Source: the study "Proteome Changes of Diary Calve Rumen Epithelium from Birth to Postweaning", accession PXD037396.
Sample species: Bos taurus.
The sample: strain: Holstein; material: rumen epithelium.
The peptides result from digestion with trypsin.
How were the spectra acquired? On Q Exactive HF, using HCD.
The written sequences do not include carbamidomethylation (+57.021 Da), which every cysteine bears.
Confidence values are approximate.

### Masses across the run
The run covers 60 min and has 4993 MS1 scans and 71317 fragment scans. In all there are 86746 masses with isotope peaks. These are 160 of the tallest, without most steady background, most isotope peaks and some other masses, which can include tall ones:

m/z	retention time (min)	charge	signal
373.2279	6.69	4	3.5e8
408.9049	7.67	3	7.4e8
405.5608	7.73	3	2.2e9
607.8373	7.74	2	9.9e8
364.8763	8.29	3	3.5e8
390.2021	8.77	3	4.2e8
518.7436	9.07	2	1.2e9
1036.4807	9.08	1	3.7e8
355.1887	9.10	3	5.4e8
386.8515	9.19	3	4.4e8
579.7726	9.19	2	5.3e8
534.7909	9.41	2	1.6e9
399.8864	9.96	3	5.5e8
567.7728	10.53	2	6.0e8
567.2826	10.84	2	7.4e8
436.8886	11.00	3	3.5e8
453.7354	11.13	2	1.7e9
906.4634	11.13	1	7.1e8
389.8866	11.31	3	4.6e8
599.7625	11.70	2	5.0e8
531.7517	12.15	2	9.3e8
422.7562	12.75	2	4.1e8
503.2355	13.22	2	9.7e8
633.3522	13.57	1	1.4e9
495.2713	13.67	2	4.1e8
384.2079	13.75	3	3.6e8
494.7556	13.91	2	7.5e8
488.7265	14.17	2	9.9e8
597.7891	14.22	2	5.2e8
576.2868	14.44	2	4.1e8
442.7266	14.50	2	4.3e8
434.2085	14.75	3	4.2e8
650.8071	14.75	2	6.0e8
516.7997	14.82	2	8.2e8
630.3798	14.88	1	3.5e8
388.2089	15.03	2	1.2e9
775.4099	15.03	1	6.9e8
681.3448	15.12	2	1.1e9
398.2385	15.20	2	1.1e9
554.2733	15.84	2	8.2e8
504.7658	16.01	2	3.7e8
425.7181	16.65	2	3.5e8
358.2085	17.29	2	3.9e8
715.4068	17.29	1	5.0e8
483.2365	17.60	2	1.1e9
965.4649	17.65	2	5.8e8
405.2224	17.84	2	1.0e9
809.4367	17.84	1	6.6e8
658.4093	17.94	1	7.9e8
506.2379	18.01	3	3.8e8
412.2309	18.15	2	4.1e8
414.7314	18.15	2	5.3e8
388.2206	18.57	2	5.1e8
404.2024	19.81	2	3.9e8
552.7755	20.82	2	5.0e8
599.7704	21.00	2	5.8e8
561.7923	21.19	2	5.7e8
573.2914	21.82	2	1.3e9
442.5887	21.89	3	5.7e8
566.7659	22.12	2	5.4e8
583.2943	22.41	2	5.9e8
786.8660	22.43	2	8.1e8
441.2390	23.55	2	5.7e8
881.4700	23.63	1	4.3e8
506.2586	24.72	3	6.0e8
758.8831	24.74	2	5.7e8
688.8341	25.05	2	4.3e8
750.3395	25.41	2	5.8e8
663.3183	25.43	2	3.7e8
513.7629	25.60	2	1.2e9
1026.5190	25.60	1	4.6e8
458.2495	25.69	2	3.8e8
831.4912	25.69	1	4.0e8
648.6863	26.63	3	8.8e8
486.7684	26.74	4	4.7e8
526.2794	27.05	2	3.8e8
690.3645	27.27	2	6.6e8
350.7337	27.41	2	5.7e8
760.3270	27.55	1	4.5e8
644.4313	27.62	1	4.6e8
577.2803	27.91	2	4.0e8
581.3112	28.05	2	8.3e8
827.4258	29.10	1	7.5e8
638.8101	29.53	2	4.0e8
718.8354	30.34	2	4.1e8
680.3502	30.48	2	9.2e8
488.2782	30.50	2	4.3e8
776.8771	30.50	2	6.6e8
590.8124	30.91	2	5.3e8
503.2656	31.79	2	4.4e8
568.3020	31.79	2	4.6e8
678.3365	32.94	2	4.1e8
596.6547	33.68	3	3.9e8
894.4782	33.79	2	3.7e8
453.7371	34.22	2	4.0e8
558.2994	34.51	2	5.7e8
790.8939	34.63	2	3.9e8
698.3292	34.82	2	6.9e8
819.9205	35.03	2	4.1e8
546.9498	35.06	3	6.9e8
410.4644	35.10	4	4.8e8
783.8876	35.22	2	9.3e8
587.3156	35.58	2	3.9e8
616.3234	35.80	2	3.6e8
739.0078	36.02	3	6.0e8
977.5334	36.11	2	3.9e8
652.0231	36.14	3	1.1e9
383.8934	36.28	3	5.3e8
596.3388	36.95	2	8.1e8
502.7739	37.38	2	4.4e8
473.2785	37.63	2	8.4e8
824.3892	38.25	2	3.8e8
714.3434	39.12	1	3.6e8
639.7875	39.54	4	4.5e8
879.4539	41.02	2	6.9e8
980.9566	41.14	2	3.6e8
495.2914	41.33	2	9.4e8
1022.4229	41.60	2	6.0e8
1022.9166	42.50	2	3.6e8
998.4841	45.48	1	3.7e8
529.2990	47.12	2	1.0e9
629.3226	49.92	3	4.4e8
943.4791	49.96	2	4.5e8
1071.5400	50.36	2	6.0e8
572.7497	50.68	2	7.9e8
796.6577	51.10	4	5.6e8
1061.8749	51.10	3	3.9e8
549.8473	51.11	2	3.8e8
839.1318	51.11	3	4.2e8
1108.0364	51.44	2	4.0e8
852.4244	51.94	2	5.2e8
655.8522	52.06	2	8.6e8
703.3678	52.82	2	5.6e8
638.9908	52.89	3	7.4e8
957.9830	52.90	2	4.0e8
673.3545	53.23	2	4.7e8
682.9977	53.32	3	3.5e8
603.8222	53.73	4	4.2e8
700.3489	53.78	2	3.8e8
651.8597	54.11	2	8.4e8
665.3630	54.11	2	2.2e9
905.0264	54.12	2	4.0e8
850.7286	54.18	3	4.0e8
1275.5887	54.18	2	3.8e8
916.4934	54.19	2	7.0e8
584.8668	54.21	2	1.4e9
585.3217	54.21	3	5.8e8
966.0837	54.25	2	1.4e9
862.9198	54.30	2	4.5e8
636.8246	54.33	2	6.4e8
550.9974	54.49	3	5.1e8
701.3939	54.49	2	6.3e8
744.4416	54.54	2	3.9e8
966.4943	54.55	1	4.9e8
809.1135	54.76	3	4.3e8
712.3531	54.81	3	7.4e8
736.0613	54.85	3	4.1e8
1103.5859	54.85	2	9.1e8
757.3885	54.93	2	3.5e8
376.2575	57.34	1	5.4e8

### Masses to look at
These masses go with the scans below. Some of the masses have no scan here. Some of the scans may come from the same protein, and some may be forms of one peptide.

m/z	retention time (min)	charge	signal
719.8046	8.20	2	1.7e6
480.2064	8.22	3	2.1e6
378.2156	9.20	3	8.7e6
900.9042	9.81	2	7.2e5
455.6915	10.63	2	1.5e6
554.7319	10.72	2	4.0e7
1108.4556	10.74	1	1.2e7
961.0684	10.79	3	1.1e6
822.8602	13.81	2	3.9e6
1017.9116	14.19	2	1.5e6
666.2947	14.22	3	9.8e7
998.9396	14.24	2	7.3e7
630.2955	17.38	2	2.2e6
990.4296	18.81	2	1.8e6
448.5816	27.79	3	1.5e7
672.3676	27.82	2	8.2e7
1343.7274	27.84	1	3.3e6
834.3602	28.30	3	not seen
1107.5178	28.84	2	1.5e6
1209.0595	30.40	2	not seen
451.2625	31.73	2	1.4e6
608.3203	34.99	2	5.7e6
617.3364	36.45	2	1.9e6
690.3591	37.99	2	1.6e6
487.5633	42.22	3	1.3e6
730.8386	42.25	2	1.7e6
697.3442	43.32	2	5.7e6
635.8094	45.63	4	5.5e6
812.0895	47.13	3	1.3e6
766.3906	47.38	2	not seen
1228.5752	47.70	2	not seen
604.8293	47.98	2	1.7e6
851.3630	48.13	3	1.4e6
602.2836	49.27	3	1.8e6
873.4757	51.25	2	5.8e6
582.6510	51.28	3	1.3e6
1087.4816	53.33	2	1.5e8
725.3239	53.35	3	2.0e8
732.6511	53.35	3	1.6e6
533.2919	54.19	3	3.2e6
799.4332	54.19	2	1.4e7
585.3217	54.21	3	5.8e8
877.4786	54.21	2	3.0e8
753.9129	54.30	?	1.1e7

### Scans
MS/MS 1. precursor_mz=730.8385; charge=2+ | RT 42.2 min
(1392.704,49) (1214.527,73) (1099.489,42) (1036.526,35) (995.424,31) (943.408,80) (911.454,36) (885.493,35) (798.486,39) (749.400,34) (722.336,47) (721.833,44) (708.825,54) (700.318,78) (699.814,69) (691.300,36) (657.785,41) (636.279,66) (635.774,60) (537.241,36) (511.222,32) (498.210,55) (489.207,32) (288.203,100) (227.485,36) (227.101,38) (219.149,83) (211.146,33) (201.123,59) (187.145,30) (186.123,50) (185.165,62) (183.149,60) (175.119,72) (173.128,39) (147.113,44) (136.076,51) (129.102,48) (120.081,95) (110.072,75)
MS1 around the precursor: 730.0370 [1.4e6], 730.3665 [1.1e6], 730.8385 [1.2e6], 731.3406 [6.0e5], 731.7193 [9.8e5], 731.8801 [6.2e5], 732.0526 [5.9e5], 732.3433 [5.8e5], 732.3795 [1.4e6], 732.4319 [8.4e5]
ID: FVDGVQQYMSMR (prob. 90%)
Source protein: Sodium/nucleoside cotransporter (SLC28A3, F1MGR1)
Identified fragments:
120.081: immonium F
219.149: a2
943.408: y7
1214.527: y10
175.119: y1
136.076: immonium Y
722.336: p-NH3(2+)
721.833: p-H2O(2+)
1099.489: y9

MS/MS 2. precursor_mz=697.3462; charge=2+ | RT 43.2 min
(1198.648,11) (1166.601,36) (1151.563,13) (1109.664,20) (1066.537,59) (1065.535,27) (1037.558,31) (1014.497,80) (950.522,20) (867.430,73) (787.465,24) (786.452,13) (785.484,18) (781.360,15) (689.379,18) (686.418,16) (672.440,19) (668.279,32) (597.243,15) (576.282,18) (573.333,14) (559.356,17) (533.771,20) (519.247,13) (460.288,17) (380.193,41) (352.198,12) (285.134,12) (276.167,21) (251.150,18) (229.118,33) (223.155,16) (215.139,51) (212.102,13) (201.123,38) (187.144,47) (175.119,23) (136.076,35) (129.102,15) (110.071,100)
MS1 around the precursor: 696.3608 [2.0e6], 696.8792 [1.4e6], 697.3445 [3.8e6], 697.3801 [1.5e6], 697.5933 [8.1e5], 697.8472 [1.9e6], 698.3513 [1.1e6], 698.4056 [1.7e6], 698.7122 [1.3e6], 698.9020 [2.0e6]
ID: [Acetyl]-SLHFGSQVFSSR (prob. 90%)
Source protein: Keratin, type II cytoskeletal 7 (KRT7, Q29S21) (or a close relative)
Identified fragments:
110.071: immonium H
1014.497: y9
867.430: y8
215.139: a2
380.193: b3
175.119: y1
576.282: y10(2+)
781.360: b7-H2O
1151.563: y10
352.198: a3
Probably co-isolated: VEESYDLVATLR (2+, m/z 697.86): b2 229.118, y4 460.288, y5 559.356, y6 672.440, y7 787.465, y9 1037.558, y10 1166.601

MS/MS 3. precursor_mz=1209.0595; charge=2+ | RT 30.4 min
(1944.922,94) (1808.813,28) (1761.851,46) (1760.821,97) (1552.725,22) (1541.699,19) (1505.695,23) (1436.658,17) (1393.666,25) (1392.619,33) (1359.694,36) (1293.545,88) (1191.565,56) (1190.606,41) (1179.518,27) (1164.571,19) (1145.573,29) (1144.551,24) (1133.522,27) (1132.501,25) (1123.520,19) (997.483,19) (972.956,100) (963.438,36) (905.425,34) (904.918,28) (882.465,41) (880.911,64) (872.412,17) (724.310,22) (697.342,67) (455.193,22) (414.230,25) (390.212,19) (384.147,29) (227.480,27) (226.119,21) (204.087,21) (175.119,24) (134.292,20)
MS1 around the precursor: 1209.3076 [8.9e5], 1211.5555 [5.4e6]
ID: ASADGAPSPGTLVNSESEEEVQSR (prob. 90%)
Source protein: LRR binding FLII interacting protein 1 (LRRFIP1, A0A3Q1LK06)
Identified fragments:
972.956: y18(2+)
1760.821: y16
1944.922: y18
1293.545: y11
880.911: y16(2+)
963.438: y8
1392.619: y12
384.147: b5-H2O
1179.518: y10
414.230: LVNS internal
175.119: y1
1505.695: y13
455.193: b6-H2O
226.119: GAP internal
1541.699: b17
390.212: y3
1436.658: b16-H2O
872.412: y16-NH3(2+)

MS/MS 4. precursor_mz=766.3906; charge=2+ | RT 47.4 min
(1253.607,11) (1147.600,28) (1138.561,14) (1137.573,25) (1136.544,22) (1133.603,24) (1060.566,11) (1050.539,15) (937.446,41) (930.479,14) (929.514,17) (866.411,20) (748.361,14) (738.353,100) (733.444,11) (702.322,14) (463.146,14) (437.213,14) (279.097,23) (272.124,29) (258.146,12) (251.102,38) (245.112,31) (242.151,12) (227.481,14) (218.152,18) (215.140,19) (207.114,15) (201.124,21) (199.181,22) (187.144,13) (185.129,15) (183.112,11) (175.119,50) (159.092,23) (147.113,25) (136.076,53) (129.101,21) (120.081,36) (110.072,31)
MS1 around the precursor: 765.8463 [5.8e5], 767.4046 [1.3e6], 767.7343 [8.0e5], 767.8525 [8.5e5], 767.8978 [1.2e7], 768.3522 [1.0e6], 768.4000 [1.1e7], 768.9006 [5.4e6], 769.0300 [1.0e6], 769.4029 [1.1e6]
ID: VDGISMSFHNLLAK (prob. 90%)
Source protein: AP-3 complex subunit delta-1 (AP3D1, Q865S1)
Identified fragments:
120.081: immonium F
110.072: immonium H
272.124: b3
1147.600: y10
147.113: y1
129.101: y1-H2O
201.124: y2-NH3
218.152: y2
929.514: y8
258.146: GIS internal
1060.566: y9

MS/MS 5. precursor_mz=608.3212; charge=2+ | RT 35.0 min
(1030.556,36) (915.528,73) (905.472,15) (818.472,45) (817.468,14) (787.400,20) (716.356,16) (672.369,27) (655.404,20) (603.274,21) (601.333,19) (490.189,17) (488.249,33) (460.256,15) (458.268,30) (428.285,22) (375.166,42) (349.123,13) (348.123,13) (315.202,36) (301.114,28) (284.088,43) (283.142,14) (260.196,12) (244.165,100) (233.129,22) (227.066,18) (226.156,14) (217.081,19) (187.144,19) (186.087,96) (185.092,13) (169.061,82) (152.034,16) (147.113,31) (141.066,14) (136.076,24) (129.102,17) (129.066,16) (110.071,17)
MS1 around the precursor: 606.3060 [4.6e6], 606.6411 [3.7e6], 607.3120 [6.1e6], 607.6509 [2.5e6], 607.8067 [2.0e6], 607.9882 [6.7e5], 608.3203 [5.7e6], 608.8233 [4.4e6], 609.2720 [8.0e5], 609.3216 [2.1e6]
ID: GQDPYNILAPK (prob. 99%)
Source protein: Cytochrome c oxidase subunit 5B, mitochondrial (COX5B, P00428)
Identified fragments:
244.165: y2
186.087: b2
169.061: b2-NH3
915.528: y8
818.472: y7
284.088: b3-NH3
375.166: PYN internal
315.202: y3
1030.556: y9
488.249: PYNI internal
147.113: y1
458.268: y8(2+)
301.114: b3
672.369: PYNILA internal
136.076: immonium Y
428.285: y4
601.333: PYNIL internal
129.102: y1-H2O
490.189: DPYN internal
226.156: y2-H2O

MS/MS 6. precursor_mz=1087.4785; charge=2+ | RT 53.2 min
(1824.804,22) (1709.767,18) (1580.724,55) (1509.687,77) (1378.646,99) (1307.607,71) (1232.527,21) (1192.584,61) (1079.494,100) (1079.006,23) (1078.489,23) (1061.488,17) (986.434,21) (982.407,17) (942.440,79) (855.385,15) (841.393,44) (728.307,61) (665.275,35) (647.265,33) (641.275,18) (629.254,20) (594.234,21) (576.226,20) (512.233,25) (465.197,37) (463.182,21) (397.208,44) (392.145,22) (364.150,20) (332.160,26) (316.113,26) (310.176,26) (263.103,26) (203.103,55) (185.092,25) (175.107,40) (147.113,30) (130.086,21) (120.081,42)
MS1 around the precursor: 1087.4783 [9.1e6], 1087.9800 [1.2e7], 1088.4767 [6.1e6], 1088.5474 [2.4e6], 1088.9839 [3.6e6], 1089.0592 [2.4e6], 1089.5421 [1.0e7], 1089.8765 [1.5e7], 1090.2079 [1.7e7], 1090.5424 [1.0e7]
ID: TTFDEAMADLHTLSEDSYK (prob. 99%)
Source protein: 14-3-3 protein sigma (SFN, Q0VC36)
Identified fragments:
1079.494: y9
1378.646: y12
942.440: y8
1509.687: y13
1307.607: y11
1192.584: y10
728.307: y6
203.103: b2
1580.724: y14
841.393: y7
397.208: y3
120.081: immonium F
175.107: a2
465.197: b4
665.275: b6
647.265: b6-H2O
147.113: y1
263.103: FD internal
316.113: DEA internal
310.176: y2
332.160: b3-H2O
185.092: b2-H2O
512.233: y4
1824.804: y16
392.145: FDE internal
130.086: y1-NH3
986.434: y17(2+)
1232.527: b11
463.182: FDEA internal
594.234: b5
576.226: b5-H2O
364.150: TFD internal
1709.767: y15
641.275: y5
1061.488: y9-H2O
855.385: y15(2+)

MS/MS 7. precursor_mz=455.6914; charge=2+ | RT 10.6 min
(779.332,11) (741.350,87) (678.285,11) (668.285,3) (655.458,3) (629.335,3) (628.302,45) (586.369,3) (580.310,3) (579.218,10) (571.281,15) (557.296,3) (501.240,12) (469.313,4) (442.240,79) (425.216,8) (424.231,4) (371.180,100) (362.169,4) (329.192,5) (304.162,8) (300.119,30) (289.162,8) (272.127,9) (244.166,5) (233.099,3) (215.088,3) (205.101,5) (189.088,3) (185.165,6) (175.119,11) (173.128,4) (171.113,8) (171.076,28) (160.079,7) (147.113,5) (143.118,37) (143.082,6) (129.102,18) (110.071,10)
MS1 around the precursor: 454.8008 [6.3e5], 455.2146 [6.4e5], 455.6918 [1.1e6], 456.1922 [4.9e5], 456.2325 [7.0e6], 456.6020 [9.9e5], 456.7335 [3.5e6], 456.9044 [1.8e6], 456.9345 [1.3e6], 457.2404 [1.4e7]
ID: MTVCDER (prob. 90%)
Source protein: Tumor-associated calcium signal transducer 2 (TACSTD2, F1MSN2)
Identified fragments:
779.332: y6
175.119: y1
678.285: y5
579.218: y4
304.162: y2
205.101: a2
215.088: b2-H2O
233.099: b2

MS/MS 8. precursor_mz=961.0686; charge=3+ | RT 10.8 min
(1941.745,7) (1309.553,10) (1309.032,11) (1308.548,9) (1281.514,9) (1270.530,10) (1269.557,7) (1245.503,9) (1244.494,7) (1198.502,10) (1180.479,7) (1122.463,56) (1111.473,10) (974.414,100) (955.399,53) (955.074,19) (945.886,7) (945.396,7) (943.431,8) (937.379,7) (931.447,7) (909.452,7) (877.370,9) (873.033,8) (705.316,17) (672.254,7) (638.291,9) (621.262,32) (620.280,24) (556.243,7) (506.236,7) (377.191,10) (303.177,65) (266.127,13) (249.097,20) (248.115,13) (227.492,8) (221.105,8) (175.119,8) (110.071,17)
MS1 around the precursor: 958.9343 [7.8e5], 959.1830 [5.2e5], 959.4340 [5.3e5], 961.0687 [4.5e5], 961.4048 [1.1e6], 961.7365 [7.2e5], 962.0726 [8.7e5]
ID: QHKEDPGESCVDTEASHPGDSAEDQR (prob. 90%)
Source protein: LRR binding FLII interacting protein 1 (LRRFIP1, A0A3Q1LK06)
Identified fragments:
974.414: y9
303.177: y2
1122.463: y21(2+)
955.399: p-NH3(3+)
621.262: b5-NH3
620.280: b5-H2O
249.097: b2-NH3
955.074: p-H2O(3+)
705.316: y6
110.071: immonium H
248.115: b2-H2O
266.127: b2
1198.502: y11
1111.473: y10
377.191: b3-NH3
638.291: b5
1281.514: b24-NH3(2+)
877.370: y8
1308.548: y24(2+)
175.119: y1
1180.479: y11-H2O
556.243: y10(2+)
945.886: b17-NH3(2+)
1269.557: y12
1244.494: y23(2+)
945.396: b17-H2O(2+)
937.379: y17(2+)
506.236: b4-NH3

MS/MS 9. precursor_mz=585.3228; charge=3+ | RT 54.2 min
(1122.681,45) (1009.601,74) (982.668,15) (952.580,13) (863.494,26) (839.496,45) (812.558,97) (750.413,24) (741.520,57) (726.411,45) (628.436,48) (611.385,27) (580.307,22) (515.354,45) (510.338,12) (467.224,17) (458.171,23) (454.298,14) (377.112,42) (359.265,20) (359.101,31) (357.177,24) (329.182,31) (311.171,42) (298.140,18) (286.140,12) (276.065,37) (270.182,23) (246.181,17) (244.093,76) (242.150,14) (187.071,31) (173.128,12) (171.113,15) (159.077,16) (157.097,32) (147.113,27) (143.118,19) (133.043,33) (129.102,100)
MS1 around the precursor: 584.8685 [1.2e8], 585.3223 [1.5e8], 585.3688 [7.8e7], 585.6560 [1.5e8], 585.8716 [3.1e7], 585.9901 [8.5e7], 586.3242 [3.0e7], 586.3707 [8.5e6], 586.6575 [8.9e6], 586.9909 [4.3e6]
ID: GVCDTVLGLLDTHLIK (prob. 99%)
Source protein: 14-3-3 protein sigma (SFN, Q0VC36)
Identified fragments:
129.102: a2
1009.601: y9
726.411: y6
1122.681: y10
839.496: y7
377.112: CDT internal
133.043: immonium C(cam)
157.097: b2
359.101: CDT-H2O internal
147.113: y1
611.385: y5
270.182: VLG internal
467.224: LDTH internal
952.580: y8
510.338: y4
Probably co-isolated: ADGLALIGVLVK (2+, m/z 584.87): b2 187.071, b3 244.093, y2 246.181, b4 357.177, y3 359.265, y5 515.354, y6 628.436, y7 741.520, y8 812.558, y10 982.668

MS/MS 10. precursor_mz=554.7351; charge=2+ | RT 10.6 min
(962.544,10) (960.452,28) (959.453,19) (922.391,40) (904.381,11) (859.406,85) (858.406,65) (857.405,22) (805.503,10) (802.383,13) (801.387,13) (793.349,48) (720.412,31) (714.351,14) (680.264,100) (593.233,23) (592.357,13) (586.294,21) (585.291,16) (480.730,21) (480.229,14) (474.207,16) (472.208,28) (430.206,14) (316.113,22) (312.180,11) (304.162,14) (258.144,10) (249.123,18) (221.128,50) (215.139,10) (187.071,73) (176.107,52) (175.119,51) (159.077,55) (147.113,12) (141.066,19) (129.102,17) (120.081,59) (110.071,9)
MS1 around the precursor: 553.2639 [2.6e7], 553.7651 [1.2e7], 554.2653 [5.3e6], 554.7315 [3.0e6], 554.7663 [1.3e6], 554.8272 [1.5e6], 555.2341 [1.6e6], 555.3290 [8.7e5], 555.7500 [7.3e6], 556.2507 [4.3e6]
ID: GEELSCEER (prob. 99%)
Source protein: 14-3-3 protein sigma (SFN, Q0VC36)
Identified fragments:
680.264: y5
187.071: b2
159.077: a2
175.119: y1
793.349: y6
922.391: y7
593.233: y4
316.113: b3
304.162: y2
904.381: y7-H2O

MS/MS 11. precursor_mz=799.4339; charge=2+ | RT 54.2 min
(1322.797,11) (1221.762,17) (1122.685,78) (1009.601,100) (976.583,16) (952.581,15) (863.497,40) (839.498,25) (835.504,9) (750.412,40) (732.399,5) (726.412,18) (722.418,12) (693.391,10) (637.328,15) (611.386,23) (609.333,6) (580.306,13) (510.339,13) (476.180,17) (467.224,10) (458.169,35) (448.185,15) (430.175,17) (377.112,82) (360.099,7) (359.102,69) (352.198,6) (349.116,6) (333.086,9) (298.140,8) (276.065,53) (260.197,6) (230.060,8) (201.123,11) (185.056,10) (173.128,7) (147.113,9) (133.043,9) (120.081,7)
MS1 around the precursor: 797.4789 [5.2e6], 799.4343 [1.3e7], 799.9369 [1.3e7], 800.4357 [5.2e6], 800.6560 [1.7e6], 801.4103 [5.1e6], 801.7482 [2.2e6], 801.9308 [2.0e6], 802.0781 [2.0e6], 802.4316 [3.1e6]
Relative to scan 9, the neutral mass is about 156.09 Da lighter. The two peak together, so the shorter may have broken off the longer in the ion source. Recurring here: scan 9's y1, y4, y5, y6, y7, y8, y9 and y10.
ID: CDTVLGLLDTHLIK (prob. 99%)
Source protein: 14-3-3 protein sigma (SFN, Q0VC36)
Identified fragments:
1009.601: y9
377.112: b3
1122.685: y10
359.102: b3-H2O
276.065: b2
458.169: b4-H2O
839.498: y7
611.386: y5
726.412: y6
476.180: b4
1221.762: y11
448.185: a4
952.581: y8
510.339: y4
1322.797: y12
201.123: TV internal
467.224: LDTH internal
133.043: a1
147.113: y1
173.128: TV-CO internal
260.197: y2
352.198: THL internal
349.116: a3

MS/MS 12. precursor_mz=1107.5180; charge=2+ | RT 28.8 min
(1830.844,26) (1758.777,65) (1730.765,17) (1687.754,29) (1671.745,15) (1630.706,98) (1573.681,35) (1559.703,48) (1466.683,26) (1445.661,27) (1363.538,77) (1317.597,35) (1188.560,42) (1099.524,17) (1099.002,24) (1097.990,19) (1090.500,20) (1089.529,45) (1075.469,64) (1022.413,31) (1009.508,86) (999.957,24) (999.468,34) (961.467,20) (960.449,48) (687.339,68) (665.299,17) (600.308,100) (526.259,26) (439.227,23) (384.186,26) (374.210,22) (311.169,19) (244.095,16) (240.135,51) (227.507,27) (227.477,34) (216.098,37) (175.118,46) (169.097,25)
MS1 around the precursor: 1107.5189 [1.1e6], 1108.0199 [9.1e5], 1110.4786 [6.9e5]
ID: TNPAAAQNQEIDCLSPEAQR isolated at M+1 (prob. 99%)
Source protein: LRR binding FLII interacting protein 1 (LRRFIP1, A0A3Q1LK06)
Identified fragments:
600.308: y5
687.339: y6
1758.777: y15
1075.469: y9
240.135: PAA internal
1559.703: y13
960.449: y8
175.118: y1
1188.560: y10
216.098: b2
1317.597: y11
999.468: y18(2+)
1687.754: y14
1445.661: y12
526.259: b6
384.186: b4
169.097: PA internal
439.227: PAAAQ internal
374.210: y3
311.169: PAAA internal
1097.990: p-H2O(2+)

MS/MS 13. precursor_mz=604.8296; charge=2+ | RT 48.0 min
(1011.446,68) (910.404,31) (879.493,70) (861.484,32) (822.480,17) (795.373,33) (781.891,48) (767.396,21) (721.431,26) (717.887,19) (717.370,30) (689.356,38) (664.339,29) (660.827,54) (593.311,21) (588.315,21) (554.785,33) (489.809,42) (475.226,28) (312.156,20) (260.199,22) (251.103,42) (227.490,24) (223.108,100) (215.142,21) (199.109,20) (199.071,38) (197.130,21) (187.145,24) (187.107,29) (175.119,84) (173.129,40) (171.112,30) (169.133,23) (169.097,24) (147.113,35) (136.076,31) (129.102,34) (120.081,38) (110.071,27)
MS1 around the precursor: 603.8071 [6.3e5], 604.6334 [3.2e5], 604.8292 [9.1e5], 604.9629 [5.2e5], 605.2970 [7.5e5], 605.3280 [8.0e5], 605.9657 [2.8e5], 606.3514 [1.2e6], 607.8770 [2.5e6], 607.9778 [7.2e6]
ID: [Acetyl]-SSLGTSFVQIK (prob. 99%)
Source protein: Mitogen-activated protein kinase kinase kinase 20 (MAP3K20, A0A3Q1LH95)
Identified fragments:
879.493: y8
120.081: immonium F
199.071: b2-H2O
147.113: y1
129.102: y1-H2O
861.484: y8-H2O
721.431: y6
260.199: y2
312.156: b3-H2O
822.480: y7

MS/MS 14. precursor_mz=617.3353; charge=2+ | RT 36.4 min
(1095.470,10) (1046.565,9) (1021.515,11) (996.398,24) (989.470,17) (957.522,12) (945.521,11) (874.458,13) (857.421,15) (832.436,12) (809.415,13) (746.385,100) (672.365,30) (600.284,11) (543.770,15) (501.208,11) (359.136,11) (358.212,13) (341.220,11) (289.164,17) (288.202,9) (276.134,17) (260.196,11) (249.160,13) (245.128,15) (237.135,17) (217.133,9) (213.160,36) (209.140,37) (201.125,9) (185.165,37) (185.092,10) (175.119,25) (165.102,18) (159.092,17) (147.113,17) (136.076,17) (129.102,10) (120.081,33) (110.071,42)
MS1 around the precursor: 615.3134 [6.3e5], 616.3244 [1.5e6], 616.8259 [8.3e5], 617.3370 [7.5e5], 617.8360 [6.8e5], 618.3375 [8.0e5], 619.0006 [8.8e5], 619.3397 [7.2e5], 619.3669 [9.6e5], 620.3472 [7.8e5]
ID: VLFQPGSMQVK (prob. 90%)
Source protein: Xanthine dehydrogenase/oxidase (XDH, P80457)
Identified fragments:
746.385: y7
185.165: a2
213.160: b2
120.081: immonium F
147.113: y1
857.421: y8-NH3
600.284: PGSMQV internal
1021.515: y9
129.102: y1-H2O

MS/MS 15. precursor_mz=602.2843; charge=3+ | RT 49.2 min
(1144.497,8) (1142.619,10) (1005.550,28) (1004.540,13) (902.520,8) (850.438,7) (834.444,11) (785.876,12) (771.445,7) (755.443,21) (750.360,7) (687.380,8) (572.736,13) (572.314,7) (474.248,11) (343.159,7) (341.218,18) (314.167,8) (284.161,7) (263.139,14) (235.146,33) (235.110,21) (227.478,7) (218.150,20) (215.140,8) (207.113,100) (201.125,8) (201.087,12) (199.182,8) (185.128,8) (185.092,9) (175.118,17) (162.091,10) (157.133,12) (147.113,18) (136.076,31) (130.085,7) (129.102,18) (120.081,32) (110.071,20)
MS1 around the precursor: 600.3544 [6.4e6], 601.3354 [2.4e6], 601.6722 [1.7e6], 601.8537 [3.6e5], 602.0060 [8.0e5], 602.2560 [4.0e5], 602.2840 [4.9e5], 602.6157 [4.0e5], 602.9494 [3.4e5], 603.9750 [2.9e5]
ID: SFAELLHQCWEADAK (prob. 90%)
Source protein: Mitogen-activated protein kinase kinase kinase 20 (MAP3K20, A0A3Q1LH95)
Identified fragments:
207.113: a2
120.081: immonium F
235.110: b2
110.071: immonium H
218.150: y2
129.102: y1-H2O
147.113: y1
572.736: y9(2+)
785.876: y13(2+)
201.087: AE internal
201.125: y2-NH3
1144.497: y9
130.085: y1-NH3
750.360: y12(2+)

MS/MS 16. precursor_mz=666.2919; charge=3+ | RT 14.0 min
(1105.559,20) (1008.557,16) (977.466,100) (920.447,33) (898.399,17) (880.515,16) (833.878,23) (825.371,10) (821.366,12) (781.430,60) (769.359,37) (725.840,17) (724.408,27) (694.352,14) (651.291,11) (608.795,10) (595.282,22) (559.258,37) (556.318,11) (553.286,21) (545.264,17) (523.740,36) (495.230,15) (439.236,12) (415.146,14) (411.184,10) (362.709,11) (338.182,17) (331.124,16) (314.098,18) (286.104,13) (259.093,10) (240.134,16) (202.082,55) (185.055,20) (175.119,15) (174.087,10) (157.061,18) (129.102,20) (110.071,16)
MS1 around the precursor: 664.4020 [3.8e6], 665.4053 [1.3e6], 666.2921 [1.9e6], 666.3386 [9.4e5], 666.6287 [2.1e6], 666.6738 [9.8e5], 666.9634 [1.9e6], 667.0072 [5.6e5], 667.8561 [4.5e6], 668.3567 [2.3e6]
ID: SNEESSEEKGPEVQEYR (prob. 99%)
Source protein: 14-3-3 protein sigma (SFN, Q0VC36)
Identified fragments:
977.466: y8
202.082: b2
769.359: y13(2+)
920.447: y7
833.878: y14(2+)
595.282: y4
553.286: y9(2+)
1105.559: y9
185.055: b2-NH3
314.098: b3-NH3
338.182: y2
725.840: y12(2+)
898.399: y15(2+)
331.124: b3
175.119: y1
694.352: y5
174.087: a2
825.371: y14-NH3(2+)
608.795: y10-H2O(2+)
259.093: EE internal

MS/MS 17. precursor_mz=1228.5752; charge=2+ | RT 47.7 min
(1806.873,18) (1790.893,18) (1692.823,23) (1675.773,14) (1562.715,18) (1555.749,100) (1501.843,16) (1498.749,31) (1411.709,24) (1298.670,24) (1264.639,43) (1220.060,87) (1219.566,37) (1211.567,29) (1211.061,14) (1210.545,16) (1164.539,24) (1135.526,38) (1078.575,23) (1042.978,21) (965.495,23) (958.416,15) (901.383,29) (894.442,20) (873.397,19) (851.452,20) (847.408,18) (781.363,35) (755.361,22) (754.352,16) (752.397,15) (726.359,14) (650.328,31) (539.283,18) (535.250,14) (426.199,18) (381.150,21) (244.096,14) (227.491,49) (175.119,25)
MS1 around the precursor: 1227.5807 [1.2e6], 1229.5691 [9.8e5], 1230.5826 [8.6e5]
ID: SVGQYDNHGSFGELALMYNTPR (prob. 99%)
Source protein: cAMP-dependent protein kinase type II-alpha regulatory subunit (PRKAR2A, P00515)
Identified fragments:
1555.749: y14
1220.060: p-NH3(2+)
1264.639: y11
1135.526: y20(2+)
1219.566: p-H2O(2+)
781.363: y6
1498.749: y13
650.328: y5
901.383: b8
175.119: y1
1411.709: y12
965.495: y8
1692.823: y15
1078.575: y9
1042.978: y18(2+)
894.442: y7
1562.715: b15
1806.873: y16
958.416: b9
1675.773: b16
535.250: b5

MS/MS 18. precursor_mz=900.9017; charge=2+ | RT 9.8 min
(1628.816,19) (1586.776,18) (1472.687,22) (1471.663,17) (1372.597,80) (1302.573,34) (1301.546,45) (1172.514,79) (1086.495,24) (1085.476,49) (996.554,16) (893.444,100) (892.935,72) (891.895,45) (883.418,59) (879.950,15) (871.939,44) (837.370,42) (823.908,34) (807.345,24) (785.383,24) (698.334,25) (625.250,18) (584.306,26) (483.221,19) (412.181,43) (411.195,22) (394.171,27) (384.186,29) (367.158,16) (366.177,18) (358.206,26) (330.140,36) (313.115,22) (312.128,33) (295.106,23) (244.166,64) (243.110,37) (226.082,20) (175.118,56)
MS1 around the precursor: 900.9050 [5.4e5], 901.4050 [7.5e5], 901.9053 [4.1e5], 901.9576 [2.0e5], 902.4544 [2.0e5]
ID: QNSVAESGENSGGPENPK (prob. 99%)
Source protein: LRR binding FLII interacting protein 1 (LRRFIP1, A0A3Q1LK06)
Identified fragments:
1372.597: y14
1172.514: y12
244.166: y2
1085.476: y11
1301.546: y13
891.895: p-H2O(2+)
412.181: b4-NH3
243.110: b2
330.140: b3
312.128: b3-H2O
358.206: y3
584.306: y5
698.334: y7
785.383: y8
411.195: b4-H2O
313.115: b3-NH3
226.082: b2-NH3
483.221: b5-NH3
1471.663: y15

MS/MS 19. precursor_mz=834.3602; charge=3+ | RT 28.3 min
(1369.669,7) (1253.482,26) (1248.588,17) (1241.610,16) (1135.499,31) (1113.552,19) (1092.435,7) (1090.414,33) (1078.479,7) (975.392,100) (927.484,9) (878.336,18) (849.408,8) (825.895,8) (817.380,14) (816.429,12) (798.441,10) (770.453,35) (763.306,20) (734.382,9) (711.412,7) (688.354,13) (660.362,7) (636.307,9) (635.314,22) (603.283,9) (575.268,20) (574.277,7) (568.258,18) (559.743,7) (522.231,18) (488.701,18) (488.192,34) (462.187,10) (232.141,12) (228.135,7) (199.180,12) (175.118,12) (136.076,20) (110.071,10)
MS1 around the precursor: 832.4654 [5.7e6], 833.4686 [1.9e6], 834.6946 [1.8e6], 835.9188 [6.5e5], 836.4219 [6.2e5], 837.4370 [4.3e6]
ID: PSEHAIVDNDGLYDPDCDQQGR (prob. 99%)
Source protein: Tumor-associated calcium signal transducer 2 (TACSTD2, F1MSN2)
Identified fragments:
975.392: y8
1090.414: y9
1135.499: b11
1253.482: y10
635.314: b6
763.306: y6
136.076: immonium Y
878.336: y7
522.231: b5
568.258: b11(2+)
1248.588: b12
175.118: y1
232.141: y2
110.071: immonium H
734.382: b7
603.283: y5
849.408: b8
1078.479: b10
559.743: b11-NH3(2+)

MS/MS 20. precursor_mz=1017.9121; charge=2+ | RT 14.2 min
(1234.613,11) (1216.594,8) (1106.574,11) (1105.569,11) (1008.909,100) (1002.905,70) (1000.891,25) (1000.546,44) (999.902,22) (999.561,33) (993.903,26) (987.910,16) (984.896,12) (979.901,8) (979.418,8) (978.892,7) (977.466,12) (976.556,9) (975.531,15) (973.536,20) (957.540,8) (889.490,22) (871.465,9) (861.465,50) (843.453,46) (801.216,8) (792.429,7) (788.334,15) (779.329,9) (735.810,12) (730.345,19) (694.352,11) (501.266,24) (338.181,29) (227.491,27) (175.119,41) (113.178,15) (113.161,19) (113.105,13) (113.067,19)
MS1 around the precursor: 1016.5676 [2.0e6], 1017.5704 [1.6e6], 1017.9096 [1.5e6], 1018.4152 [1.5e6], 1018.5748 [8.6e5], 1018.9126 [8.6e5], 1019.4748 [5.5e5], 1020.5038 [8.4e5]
ID: SNEESSEEKGPEVQEYR and a calcium ion in place of two protons (+37.947 Da), position not fixed by the fragments (prob. 40%)
Source protein: 14-3-3 protein sigma (SFN, Q0VC36), if the peptide is right
Identified fragments:
1008.909: p-H2O(2+)
175.119: y1
338.181: y2
977.466: y8
1106.574: y9 isotope
694.352: y5
1105.569: y9
1234.613: y10
1216.594: y10-H2O
801.216: b7

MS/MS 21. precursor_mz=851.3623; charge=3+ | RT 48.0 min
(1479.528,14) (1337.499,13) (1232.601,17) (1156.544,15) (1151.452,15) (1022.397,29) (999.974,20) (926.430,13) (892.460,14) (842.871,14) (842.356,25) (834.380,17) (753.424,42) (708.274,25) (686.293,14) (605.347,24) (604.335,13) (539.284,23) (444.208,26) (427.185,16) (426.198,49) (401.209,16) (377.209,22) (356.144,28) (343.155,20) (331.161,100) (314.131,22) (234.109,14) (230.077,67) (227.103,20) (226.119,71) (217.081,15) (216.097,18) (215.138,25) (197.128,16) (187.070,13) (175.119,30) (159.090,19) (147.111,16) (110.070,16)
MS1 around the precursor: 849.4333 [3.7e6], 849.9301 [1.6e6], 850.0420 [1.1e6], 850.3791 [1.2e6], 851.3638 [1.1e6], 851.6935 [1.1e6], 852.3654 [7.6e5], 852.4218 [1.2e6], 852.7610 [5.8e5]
ID: DNLTLWTADNAGEEGGEAPEEPQS and a sodium ion in place of a proton (+21.982 Da), position not fixed by the fragments (prob. 40%)
Source protein: 14-3-3 protein sigma (SFN, Q0VC36), if the peptide is right
Identified fragments:
331.161: y3
226.119: PQ internal
230.077: b2
426.198: b4-H2O
1022.397: y10
356.144: PEE internal
444.208: b4
215.138: LT internal
539.284: b5-H2O
314.131: y3-NH3
227.103: PE internal
343.155: b3
159.090: immonium W
216.097: y2-H2O
427.185: b4-NH3
197.128: LT-H2O internal
1151.452: y11
217.081: y2-NH3
234.109: y2
686.293: y6
1337.499: y13
187.070: AD internal

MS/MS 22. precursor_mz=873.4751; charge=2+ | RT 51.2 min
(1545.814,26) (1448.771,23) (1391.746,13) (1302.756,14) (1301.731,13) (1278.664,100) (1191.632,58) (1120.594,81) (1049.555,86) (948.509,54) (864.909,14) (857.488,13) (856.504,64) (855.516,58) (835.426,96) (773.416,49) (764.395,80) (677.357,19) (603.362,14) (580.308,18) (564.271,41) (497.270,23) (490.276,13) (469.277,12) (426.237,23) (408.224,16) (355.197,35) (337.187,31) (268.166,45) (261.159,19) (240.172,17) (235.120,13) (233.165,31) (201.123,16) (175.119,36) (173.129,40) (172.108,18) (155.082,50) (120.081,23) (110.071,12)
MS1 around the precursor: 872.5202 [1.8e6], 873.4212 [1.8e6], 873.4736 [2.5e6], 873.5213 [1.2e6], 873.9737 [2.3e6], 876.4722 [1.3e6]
ID: SLPGLSAATLASLGGTSSR (prob. 99%)
Source protein: LRR binding FLII interacting protein 1 (LRRFIP1, A0A3Q1LK06)
Identified fragments:
1278.664: y14
835.426: y9
1049.555: y11
1120.594: y12
764.395: y8
1191.632: y13
948.509: y10
155.082: PG internal
773.416: y17(2+)
268.166: LPG internal
564.271: y6
173.129: a2
175.119: y1
355.197: b4
337.187: b4-H2O
1545.814: y17
1448.771: y16
426.237: PGLSA internal
497.270: PGLSAA internal
677.357: y7
201.123: b2
1391.746: y15

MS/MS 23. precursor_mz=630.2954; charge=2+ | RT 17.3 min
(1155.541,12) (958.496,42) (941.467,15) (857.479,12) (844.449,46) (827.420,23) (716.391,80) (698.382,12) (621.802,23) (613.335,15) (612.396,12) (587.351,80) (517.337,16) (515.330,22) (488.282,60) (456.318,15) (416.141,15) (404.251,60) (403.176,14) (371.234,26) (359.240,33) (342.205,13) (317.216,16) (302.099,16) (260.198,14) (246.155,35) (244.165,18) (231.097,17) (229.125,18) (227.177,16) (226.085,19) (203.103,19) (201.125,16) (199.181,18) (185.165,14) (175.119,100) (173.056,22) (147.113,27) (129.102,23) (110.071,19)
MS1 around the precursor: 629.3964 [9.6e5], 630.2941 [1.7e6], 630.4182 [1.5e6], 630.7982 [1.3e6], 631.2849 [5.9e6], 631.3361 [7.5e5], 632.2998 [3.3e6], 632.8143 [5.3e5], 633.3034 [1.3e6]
ID: DGENQEVEIAR (prob. 99%)
Source protein: cAMP-dependent protein kinase type II-alpha regulatory subunit (PRKAR2A, P00515)
Identified fragments:
175.119: y1
716.391: y6
587.351: y5
488.282: y4
844.449: y7
958.496: y8
246.155: y2
359.240: y3
827.420: y7-NH3
173.056: b2
302.099: b3
416.141: b4
941.467: y8-NH3
342.205: VEI internal
698.382: y6-H2O

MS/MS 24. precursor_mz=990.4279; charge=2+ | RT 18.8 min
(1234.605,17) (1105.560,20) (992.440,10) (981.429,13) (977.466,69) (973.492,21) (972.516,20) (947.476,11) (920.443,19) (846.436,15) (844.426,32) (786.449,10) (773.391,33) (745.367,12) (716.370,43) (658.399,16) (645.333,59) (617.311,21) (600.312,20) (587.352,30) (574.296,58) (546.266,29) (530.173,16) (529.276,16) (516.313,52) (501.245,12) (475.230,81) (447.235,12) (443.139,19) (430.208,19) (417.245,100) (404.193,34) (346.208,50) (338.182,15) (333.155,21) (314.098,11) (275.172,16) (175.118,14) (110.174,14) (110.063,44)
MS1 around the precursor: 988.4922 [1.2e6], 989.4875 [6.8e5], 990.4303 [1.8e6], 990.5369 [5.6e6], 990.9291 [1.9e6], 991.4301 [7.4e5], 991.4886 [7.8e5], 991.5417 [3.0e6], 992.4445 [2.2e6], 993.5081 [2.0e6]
Relative to scan 16, this peptide measures about 17.01 Da lighter. Recurring here: scan 16's y1, y2, y7, y8 and y9.
ID: SN[Ammonia-loss]EESSEEKGPEVQEYR (prob. 70%)
Source protein: 14-3-3 protein sigma (SFN, Q0VC36), if the peptide is right
Identified fragments:
977.466: y8
1105.560: y9
443.139: b4
920.443: y7
1234.605: y10
530.173: b5
338.182: y2
175.118: y1
314.098: b3

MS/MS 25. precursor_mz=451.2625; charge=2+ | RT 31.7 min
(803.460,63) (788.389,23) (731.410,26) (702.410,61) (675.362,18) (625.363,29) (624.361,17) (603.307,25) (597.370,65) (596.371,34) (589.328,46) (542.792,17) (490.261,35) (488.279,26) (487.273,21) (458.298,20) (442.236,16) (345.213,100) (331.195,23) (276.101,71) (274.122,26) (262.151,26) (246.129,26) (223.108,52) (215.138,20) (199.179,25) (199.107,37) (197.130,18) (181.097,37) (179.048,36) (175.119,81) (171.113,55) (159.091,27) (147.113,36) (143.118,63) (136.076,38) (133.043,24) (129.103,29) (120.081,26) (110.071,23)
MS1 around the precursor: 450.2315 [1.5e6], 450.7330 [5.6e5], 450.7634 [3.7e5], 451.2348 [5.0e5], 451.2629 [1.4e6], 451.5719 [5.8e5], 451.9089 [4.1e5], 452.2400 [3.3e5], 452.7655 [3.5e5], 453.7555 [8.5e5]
ID: GLCIIPTK (prob. 95%)
Source protein: Xanthine dehydrogenase/oxidase (XDH, P80457)
Identified fragments:
345.213: y3
143.118: a2
171.113: b2
147.113: y1
129.103: y1-H2O
731.410: y6
133.043: immonium C(cam)
458.298: y4

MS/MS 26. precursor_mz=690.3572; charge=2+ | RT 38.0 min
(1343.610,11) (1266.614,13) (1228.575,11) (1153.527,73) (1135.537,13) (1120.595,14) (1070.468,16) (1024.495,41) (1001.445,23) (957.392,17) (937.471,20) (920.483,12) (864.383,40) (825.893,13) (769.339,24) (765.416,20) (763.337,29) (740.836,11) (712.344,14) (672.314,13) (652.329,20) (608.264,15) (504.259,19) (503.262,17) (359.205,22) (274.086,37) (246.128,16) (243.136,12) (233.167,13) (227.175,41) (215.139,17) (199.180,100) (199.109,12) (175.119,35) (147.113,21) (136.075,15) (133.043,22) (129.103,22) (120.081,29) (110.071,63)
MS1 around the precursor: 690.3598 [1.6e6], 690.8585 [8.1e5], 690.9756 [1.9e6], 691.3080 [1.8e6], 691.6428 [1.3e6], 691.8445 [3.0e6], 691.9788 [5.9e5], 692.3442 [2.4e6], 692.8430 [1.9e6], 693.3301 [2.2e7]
ID: LLESGDLSMSSIK (prob. 99%)
Source protein: AP-3 complex subunit delta-1 (AP3D1, Q865S1)
Identified fragments:
199.180: a2
1153.527: y11
1024.495: y10
227.175: b2
129.103: y1-H2O
147.113: y1
652.329: y6
937.471: y9
765.416: y7
1135.537: y11-H2O
1266.614: y12

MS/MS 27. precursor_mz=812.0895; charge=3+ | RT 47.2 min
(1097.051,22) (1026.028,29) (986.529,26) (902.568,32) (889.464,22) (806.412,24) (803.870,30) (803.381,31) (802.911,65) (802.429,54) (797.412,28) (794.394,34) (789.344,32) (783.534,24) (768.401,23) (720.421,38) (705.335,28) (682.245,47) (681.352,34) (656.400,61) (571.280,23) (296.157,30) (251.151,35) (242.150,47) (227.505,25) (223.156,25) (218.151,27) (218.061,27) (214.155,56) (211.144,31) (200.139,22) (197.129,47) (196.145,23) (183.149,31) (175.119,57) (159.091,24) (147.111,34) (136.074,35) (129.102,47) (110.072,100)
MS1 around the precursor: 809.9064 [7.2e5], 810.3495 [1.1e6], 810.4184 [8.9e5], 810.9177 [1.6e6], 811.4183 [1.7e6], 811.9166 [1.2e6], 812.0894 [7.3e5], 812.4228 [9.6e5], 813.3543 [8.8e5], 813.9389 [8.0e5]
ID: QLAACILEAHQNVAQMPLVEAK (prob. 90%)
Source protein: FERM domain containing kindlin 1 (FERMT1, A0A3Q1MW48)
Identified fragments:
110.072: immonium H
656.400: y6
214.155: a2
242.150: b2
129.102: y1-H2O
147.111: y1
296.157: b3-NH3
1026.028: y18(2+)
218.151: y2
986.529: y9
806.412: p-NH3(3+)
768.401: y14(2+)
889.464: y16(2+)
1097.051: y20(2+)
200.139: y2-H2O

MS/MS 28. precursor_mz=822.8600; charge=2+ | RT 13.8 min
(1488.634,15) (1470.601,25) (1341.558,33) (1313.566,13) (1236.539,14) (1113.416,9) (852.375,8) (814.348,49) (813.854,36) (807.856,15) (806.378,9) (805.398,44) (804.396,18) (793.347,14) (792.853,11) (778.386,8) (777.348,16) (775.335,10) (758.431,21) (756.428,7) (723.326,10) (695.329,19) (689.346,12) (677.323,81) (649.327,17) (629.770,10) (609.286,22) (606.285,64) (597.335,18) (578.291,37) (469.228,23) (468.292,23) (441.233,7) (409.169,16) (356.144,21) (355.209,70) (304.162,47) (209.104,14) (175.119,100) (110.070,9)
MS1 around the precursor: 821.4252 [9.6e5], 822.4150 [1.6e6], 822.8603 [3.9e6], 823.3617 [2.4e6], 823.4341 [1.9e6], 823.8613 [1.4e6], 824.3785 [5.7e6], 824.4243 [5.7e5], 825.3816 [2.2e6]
ID: SAVEKGEELSCEER + a sodium ion in place of a proton (+21.982 Da) (site open) (prob. 40%)
Source protein: 14-3-3 protein sigma (SFN, Q0VC36), if the peptide is right
Identified fragments:
175.119: y1
814.348: p-NH3(2+)
304.162: y2
813.854: p-H2O(2+)
1341.558: b12
1470.601: b13
695.329: a7
409.169: b4
793.347: y6
1313.566: a12
723.326: b7
775.335: y6-H2O
852.375: b8

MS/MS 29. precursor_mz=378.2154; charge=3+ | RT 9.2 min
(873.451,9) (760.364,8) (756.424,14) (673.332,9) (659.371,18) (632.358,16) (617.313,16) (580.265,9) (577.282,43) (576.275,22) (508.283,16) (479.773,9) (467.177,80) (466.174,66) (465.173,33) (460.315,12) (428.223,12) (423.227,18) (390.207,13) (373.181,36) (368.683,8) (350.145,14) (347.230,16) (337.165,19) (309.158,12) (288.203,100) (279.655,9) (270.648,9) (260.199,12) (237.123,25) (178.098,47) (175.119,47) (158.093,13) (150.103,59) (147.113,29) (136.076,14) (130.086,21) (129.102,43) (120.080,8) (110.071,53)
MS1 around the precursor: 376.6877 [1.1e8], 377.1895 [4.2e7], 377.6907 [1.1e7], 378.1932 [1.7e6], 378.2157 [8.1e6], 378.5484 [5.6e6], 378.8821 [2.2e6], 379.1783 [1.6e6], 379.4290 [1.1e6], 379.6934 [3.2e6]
ID: RTDKGDLSLK (prob. 99%)
Source protein: Tumor-associated calcium signal transducer 2 (TACSTD2, F1MSN2)
Identified fragments:
129.102: y1-H2O
373.181: b3
147.113: y1
130.086: y1-NH3
337.165: b6(2+)
347.230: y3
632.358: y6
260.199: y2
460.315: y4
428.223: b8-H2O(2+)
873.451: b8
673.332: b6
270.648: b5-H2O(2+)
279.655: b5(2+)
479.773: y9-H2O(2+)

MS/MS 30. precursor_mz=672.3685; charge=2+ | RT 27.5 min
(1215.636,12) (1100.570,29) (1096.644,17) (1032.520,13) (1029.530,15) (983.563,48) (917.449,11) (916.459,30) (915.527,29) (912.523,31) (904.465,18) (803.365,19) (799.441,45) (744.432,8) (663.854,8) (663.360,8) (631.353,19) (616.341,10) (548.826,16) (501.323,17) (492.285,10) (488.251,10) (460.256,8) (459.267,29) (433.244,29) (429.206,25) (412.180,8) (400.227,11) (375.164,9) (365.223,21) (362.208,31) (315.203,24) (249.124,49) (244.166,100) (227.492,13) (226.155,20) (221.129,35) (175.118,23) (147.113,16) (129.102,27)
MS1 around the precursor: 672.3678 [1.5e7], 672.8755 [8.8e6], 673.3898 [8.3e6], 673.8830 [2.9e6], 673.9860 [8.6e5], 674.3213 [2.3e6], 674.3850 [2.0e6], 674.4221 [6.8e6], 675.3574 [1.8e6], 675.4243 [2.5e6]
Relative to scan 5, this peptide measures about 128.09 Da heavier. Shared peaks include that scan's y1, y2, y3 and y8. Moved by the same mass: scan 5's b3 to 429.206 (b4 here).
ID: KGQDPYNILAPK (prob. 99%)
Source protein: Cytochrome c oxidase subunit 5B, mitochondrial (COX5B, P00428)
Identified fragments:
244.166: y2
916.459: b8
1100.570: b10
915.527: y8
129.102: y1-H2O
429.206: b4
315.203: y3
226.155: y2-H2O
803.365: b7
147.113: y1
1029.530: b9
1215.636: y11
488.251: PYNI internal
375.164: PYN internal
412.180: b4-NH3
663.854: p-NH3(2+)
663.360: p-H2O(2+)

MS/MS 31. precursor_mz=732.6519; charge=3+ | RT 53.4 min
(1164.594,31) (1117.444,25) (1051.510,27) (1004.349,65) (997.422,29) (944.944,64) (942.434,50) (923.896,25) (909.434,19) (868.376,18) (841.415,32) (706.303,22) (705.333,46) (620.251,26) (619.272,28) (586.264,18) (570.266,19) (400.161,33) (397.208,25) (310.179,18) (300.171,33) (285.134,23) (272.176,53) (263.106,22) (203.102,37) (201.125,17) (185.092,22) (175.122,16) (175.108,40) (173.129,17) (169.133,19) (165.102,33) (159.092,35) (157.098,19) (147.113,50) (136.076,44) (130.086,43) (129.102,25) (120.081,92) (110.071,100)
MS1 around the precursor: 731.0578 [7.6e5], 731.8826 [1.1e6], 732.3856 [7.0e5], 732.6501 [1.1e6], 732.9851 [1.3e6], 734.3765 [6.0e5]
ID: TTFDEAMADLHTLSEDSYK with a sodium ion in place of a proton (+21.982 Da) (unlocalised) (prob. 40%)
Source protein: 14-3-3 protein sigma (SFN, Q0VC36), if the peptide is right
Identified fragments:
110.071: immonium H
120.081: immonium F
1004.349: b9
942.434: y8
147.113: y1
136.076: immonium Y
130.086: y1-NH3
175.108: a2
203.102: b2
997.422: y17(2+)
1117.444: b10
397.208: y3
923.896: y16(2+)
129.102: y1-H2O
185.092: b2-H2O
310.179: y2
173.129: LS-CO internal
201.125: LS internal

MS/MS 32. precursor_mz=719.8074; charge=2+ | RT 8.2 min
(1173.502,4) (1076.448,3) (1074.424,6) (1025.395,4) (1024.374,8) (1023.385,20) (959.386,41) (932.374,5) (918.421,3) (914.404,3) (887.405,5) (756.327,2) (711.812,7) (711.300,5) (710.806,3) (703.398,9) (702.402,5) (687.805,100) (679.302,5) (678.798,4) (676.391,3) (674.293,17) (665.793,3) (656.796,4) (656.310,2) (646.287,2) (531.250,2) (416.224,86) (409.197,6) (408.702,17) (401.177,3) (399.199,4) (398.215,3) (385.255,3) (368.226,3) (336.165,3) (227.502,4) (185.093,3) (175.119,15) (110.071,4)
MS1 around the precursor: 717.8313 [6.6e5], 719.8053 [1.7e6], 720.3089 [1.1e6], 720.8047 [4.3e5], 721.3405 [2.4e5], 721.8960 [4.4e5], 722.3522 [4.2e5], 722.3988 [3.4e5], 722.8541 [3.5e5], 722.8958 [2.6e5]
ID: M[Oxidation]TVCDERDPSGR (prob. 90%)
Source protein: Tumor-associated calcium signal transducer 2 (TACSTD2, F1MSN2)
Identified fragments:
687.805: p-CH4SO(2+)
416.224: y4
959.386: b8-CH4SO
1023.385: b8
408.702: y7(2+)
175.119: y1
1074.424: y9-NH3
1173.502: y10-NH3
399.199: y4-NH3
710.806: p-H2O(2+)
185.093: b2-CH4SO
401.177: DER internal
398.215: y4-H2O
646.287: y11(2+)
531.250: y5

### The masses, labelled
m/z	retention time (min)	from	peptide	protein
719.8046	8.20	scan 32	M[Oxidation]TVCDERDPSGR	TACSTD2
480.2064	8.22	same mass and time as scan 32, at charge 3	M[Oxidation]TVCDERDPSGR	TACSTD2
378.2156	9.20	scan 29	RTDKGDLSLK	TACSTD2
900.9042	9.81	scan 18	QNSVAESGENSGGPENPK	LRRFIP1
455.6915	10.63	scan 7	MTVCDER	TACSTD2
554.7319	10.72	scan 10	GEELSCEER	SFN
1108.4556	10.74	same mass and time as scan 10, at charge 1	GEELSCEER	SFN
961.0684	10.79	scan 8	QHKEDPGESCVDTEASHPGDSAEDQR	LRRFIP1
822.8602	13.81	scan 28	SAVEKGEELSCEER + a sodium ion in place of a proton (+21.982 Da) (site open) (only a guess)	SFN, if the peptide is right
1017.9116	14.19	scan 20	SNEESSEEKGPEVQEYR plus a calcium ion in place of two protons (+37.947 Da), site not determined (only a guess)	SFN, if the peptide is right
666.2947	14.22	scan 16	SNEESSEEKGPEVQEYR	SFN
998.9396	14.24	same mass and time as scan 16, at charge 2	SNEESSEEKGPEVQEYR	SFN
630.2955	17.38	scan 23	DGENQEVEIAR	PRKAR2A
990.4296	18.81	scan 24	SN[Ammonia-loss]EESSEEKGPEVQEYR (uncertain)	SFN, if the peptide is right
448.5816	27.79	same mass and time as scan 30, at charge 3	KGQDPYNILAPK	COX5B
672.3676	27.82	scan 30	KGQDPYNILAPK	COX5B
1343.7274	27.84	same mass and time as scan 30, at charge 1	KGQDPYNILAPK	COX5B
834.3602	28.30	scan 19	PSEHAIVDNDGLYDPDCDQQGR	TACSTD2
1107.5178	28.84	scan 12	TNPAAAQNQEIDCLSPEAQR isolated at M+1	LRRFIP1
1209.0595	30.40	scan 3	ASADGAPSPGTLVNSESEEEVQSR	LRRFIP1
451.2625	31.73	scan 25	GLCIIPTK	XDH
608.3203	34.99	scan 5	GQDPYNILAPK	COX5B
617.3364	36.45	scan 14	VLFQPGSMQVK	XDH
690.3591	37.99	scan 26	LLESGDLSMSSIK	AP3D1
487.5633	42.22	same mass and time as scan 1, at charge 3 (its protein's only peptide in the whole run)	FVDGVQQYMSMR	SLC28A3 (rests on one peptide)
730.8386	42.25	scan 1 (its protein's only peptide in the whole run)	FVDGVQQYMSMR	SLC28A3 (rests on one peptide)
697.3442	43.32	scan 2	[Acetyl]-SLHFGSQVFSSR	KRT7 (or a close relative)
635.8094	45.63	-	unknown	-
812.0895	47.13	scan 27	QLAACILEAHQNVAQMPLVEAK	FERMT1
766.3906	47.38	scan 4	VDGISMSFHNLLAK	AP3D1
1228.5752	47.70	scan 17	SVGQYDNHGSFGELALMYNTPR	PRKAR2A
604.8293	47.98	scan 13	[Acetyl]-SSLGTSFVQIK	MAP3K20
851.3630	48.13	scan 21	DNLTLWTADNAGEEGGEAPEEPQS + a sodium ion in place of a proton (+21.982 Da) (site open) (only a guess)	SFN, if the peptide is right
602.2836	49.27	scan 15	SFAELLHQCWEADAK	MAP3K20
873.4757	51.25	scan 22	SLPGLSAATLASLGGTSSR	LRRFIP1
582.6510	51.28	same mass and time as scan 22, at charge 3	SLPGLSAATLASLGGTSSR	LRRFIP1
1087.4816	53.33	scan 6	TTFDEAMADLHTLSEDSYK	SFN
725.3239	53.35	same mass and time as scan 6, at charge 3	TTFDEAMADLHTLSEDSYK	SFN
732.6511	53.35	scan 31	TTFDEAMADLHTLSEDSYK plus a sodium ion in place of a proton (+21.982 Da), site not determined (only a guess)	SFN, if the peptide is right
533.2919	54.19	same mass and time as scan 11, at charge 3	CDTVLGLLDTHLIK	SFN
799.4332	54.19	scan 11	CDTVLGLLDTHLIK	SFN
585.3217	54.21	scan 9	GVCDTVLGLLDTHLIK	SFN
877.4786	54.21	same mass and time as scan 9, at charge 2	GVCDTVLGLLDTHLIK	SFN
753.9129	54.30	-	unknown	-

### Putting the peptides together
- Scans 3, 8, 12, 18 and 22: 5 peptides of LRR binding FLII interacting protein 1 (LRRFIP1, A0A3Q1LK06). These scans cover residues 2-21, 114-132, 316-365 and 678-695 of its 846 residues.
- Scans 4 and 26: 2 peptides of AP-3 complex subunit delta-1 (AP3D1, Q865S1). These scans cover residues 1115-1141 of its 1207 residues.
- Scans 5 and 30: 2 peptides of Cytochrome c oxidase subunit 5B, mitochondrial (COX5B, P00428). These scans cover residues 57-68 of its 129 residues.
- Scans 6, 9, 10, 11 and 16: 5 peptides of 14-3-3 protein sigma (SFN, Q0VC36). These scans cover residues 33-41, 69-85, 94-109 and 196-214 of its 248 residues. Scans 20, 21, 24, 28 and 31 may belong here too.
- Scans 7, 19, 29 and 32: 4 peptides of Tumor-associated calcium signal transducer 2 (TACSTD2, F1MSN2). These scans cover residues 37-48, 88-109 and 131-140 of its 319 residues.
- Scans 13 and 15: 2 peptides of Mitogen-activated protein kinase kinase kinase 20 (MAP3K20, A0A3Q1LH95). These scans cover residues 2-12 and 234-248 of its 800 residues.
- Scans 14 and 25: 2 peptides of Xanthine dehydrogenase/oxidase (XDH, P80457). These scans cover residues 440-450 and 997-1004 of its 1332 residues.
- Scans 17 and 23: 2 peptides of cAMP-dependent protein kinase type II-alpha regulatory subunit (PRKAR2A, P00515). These scans cover residues 193-214 and 316-326 of its 401 residues.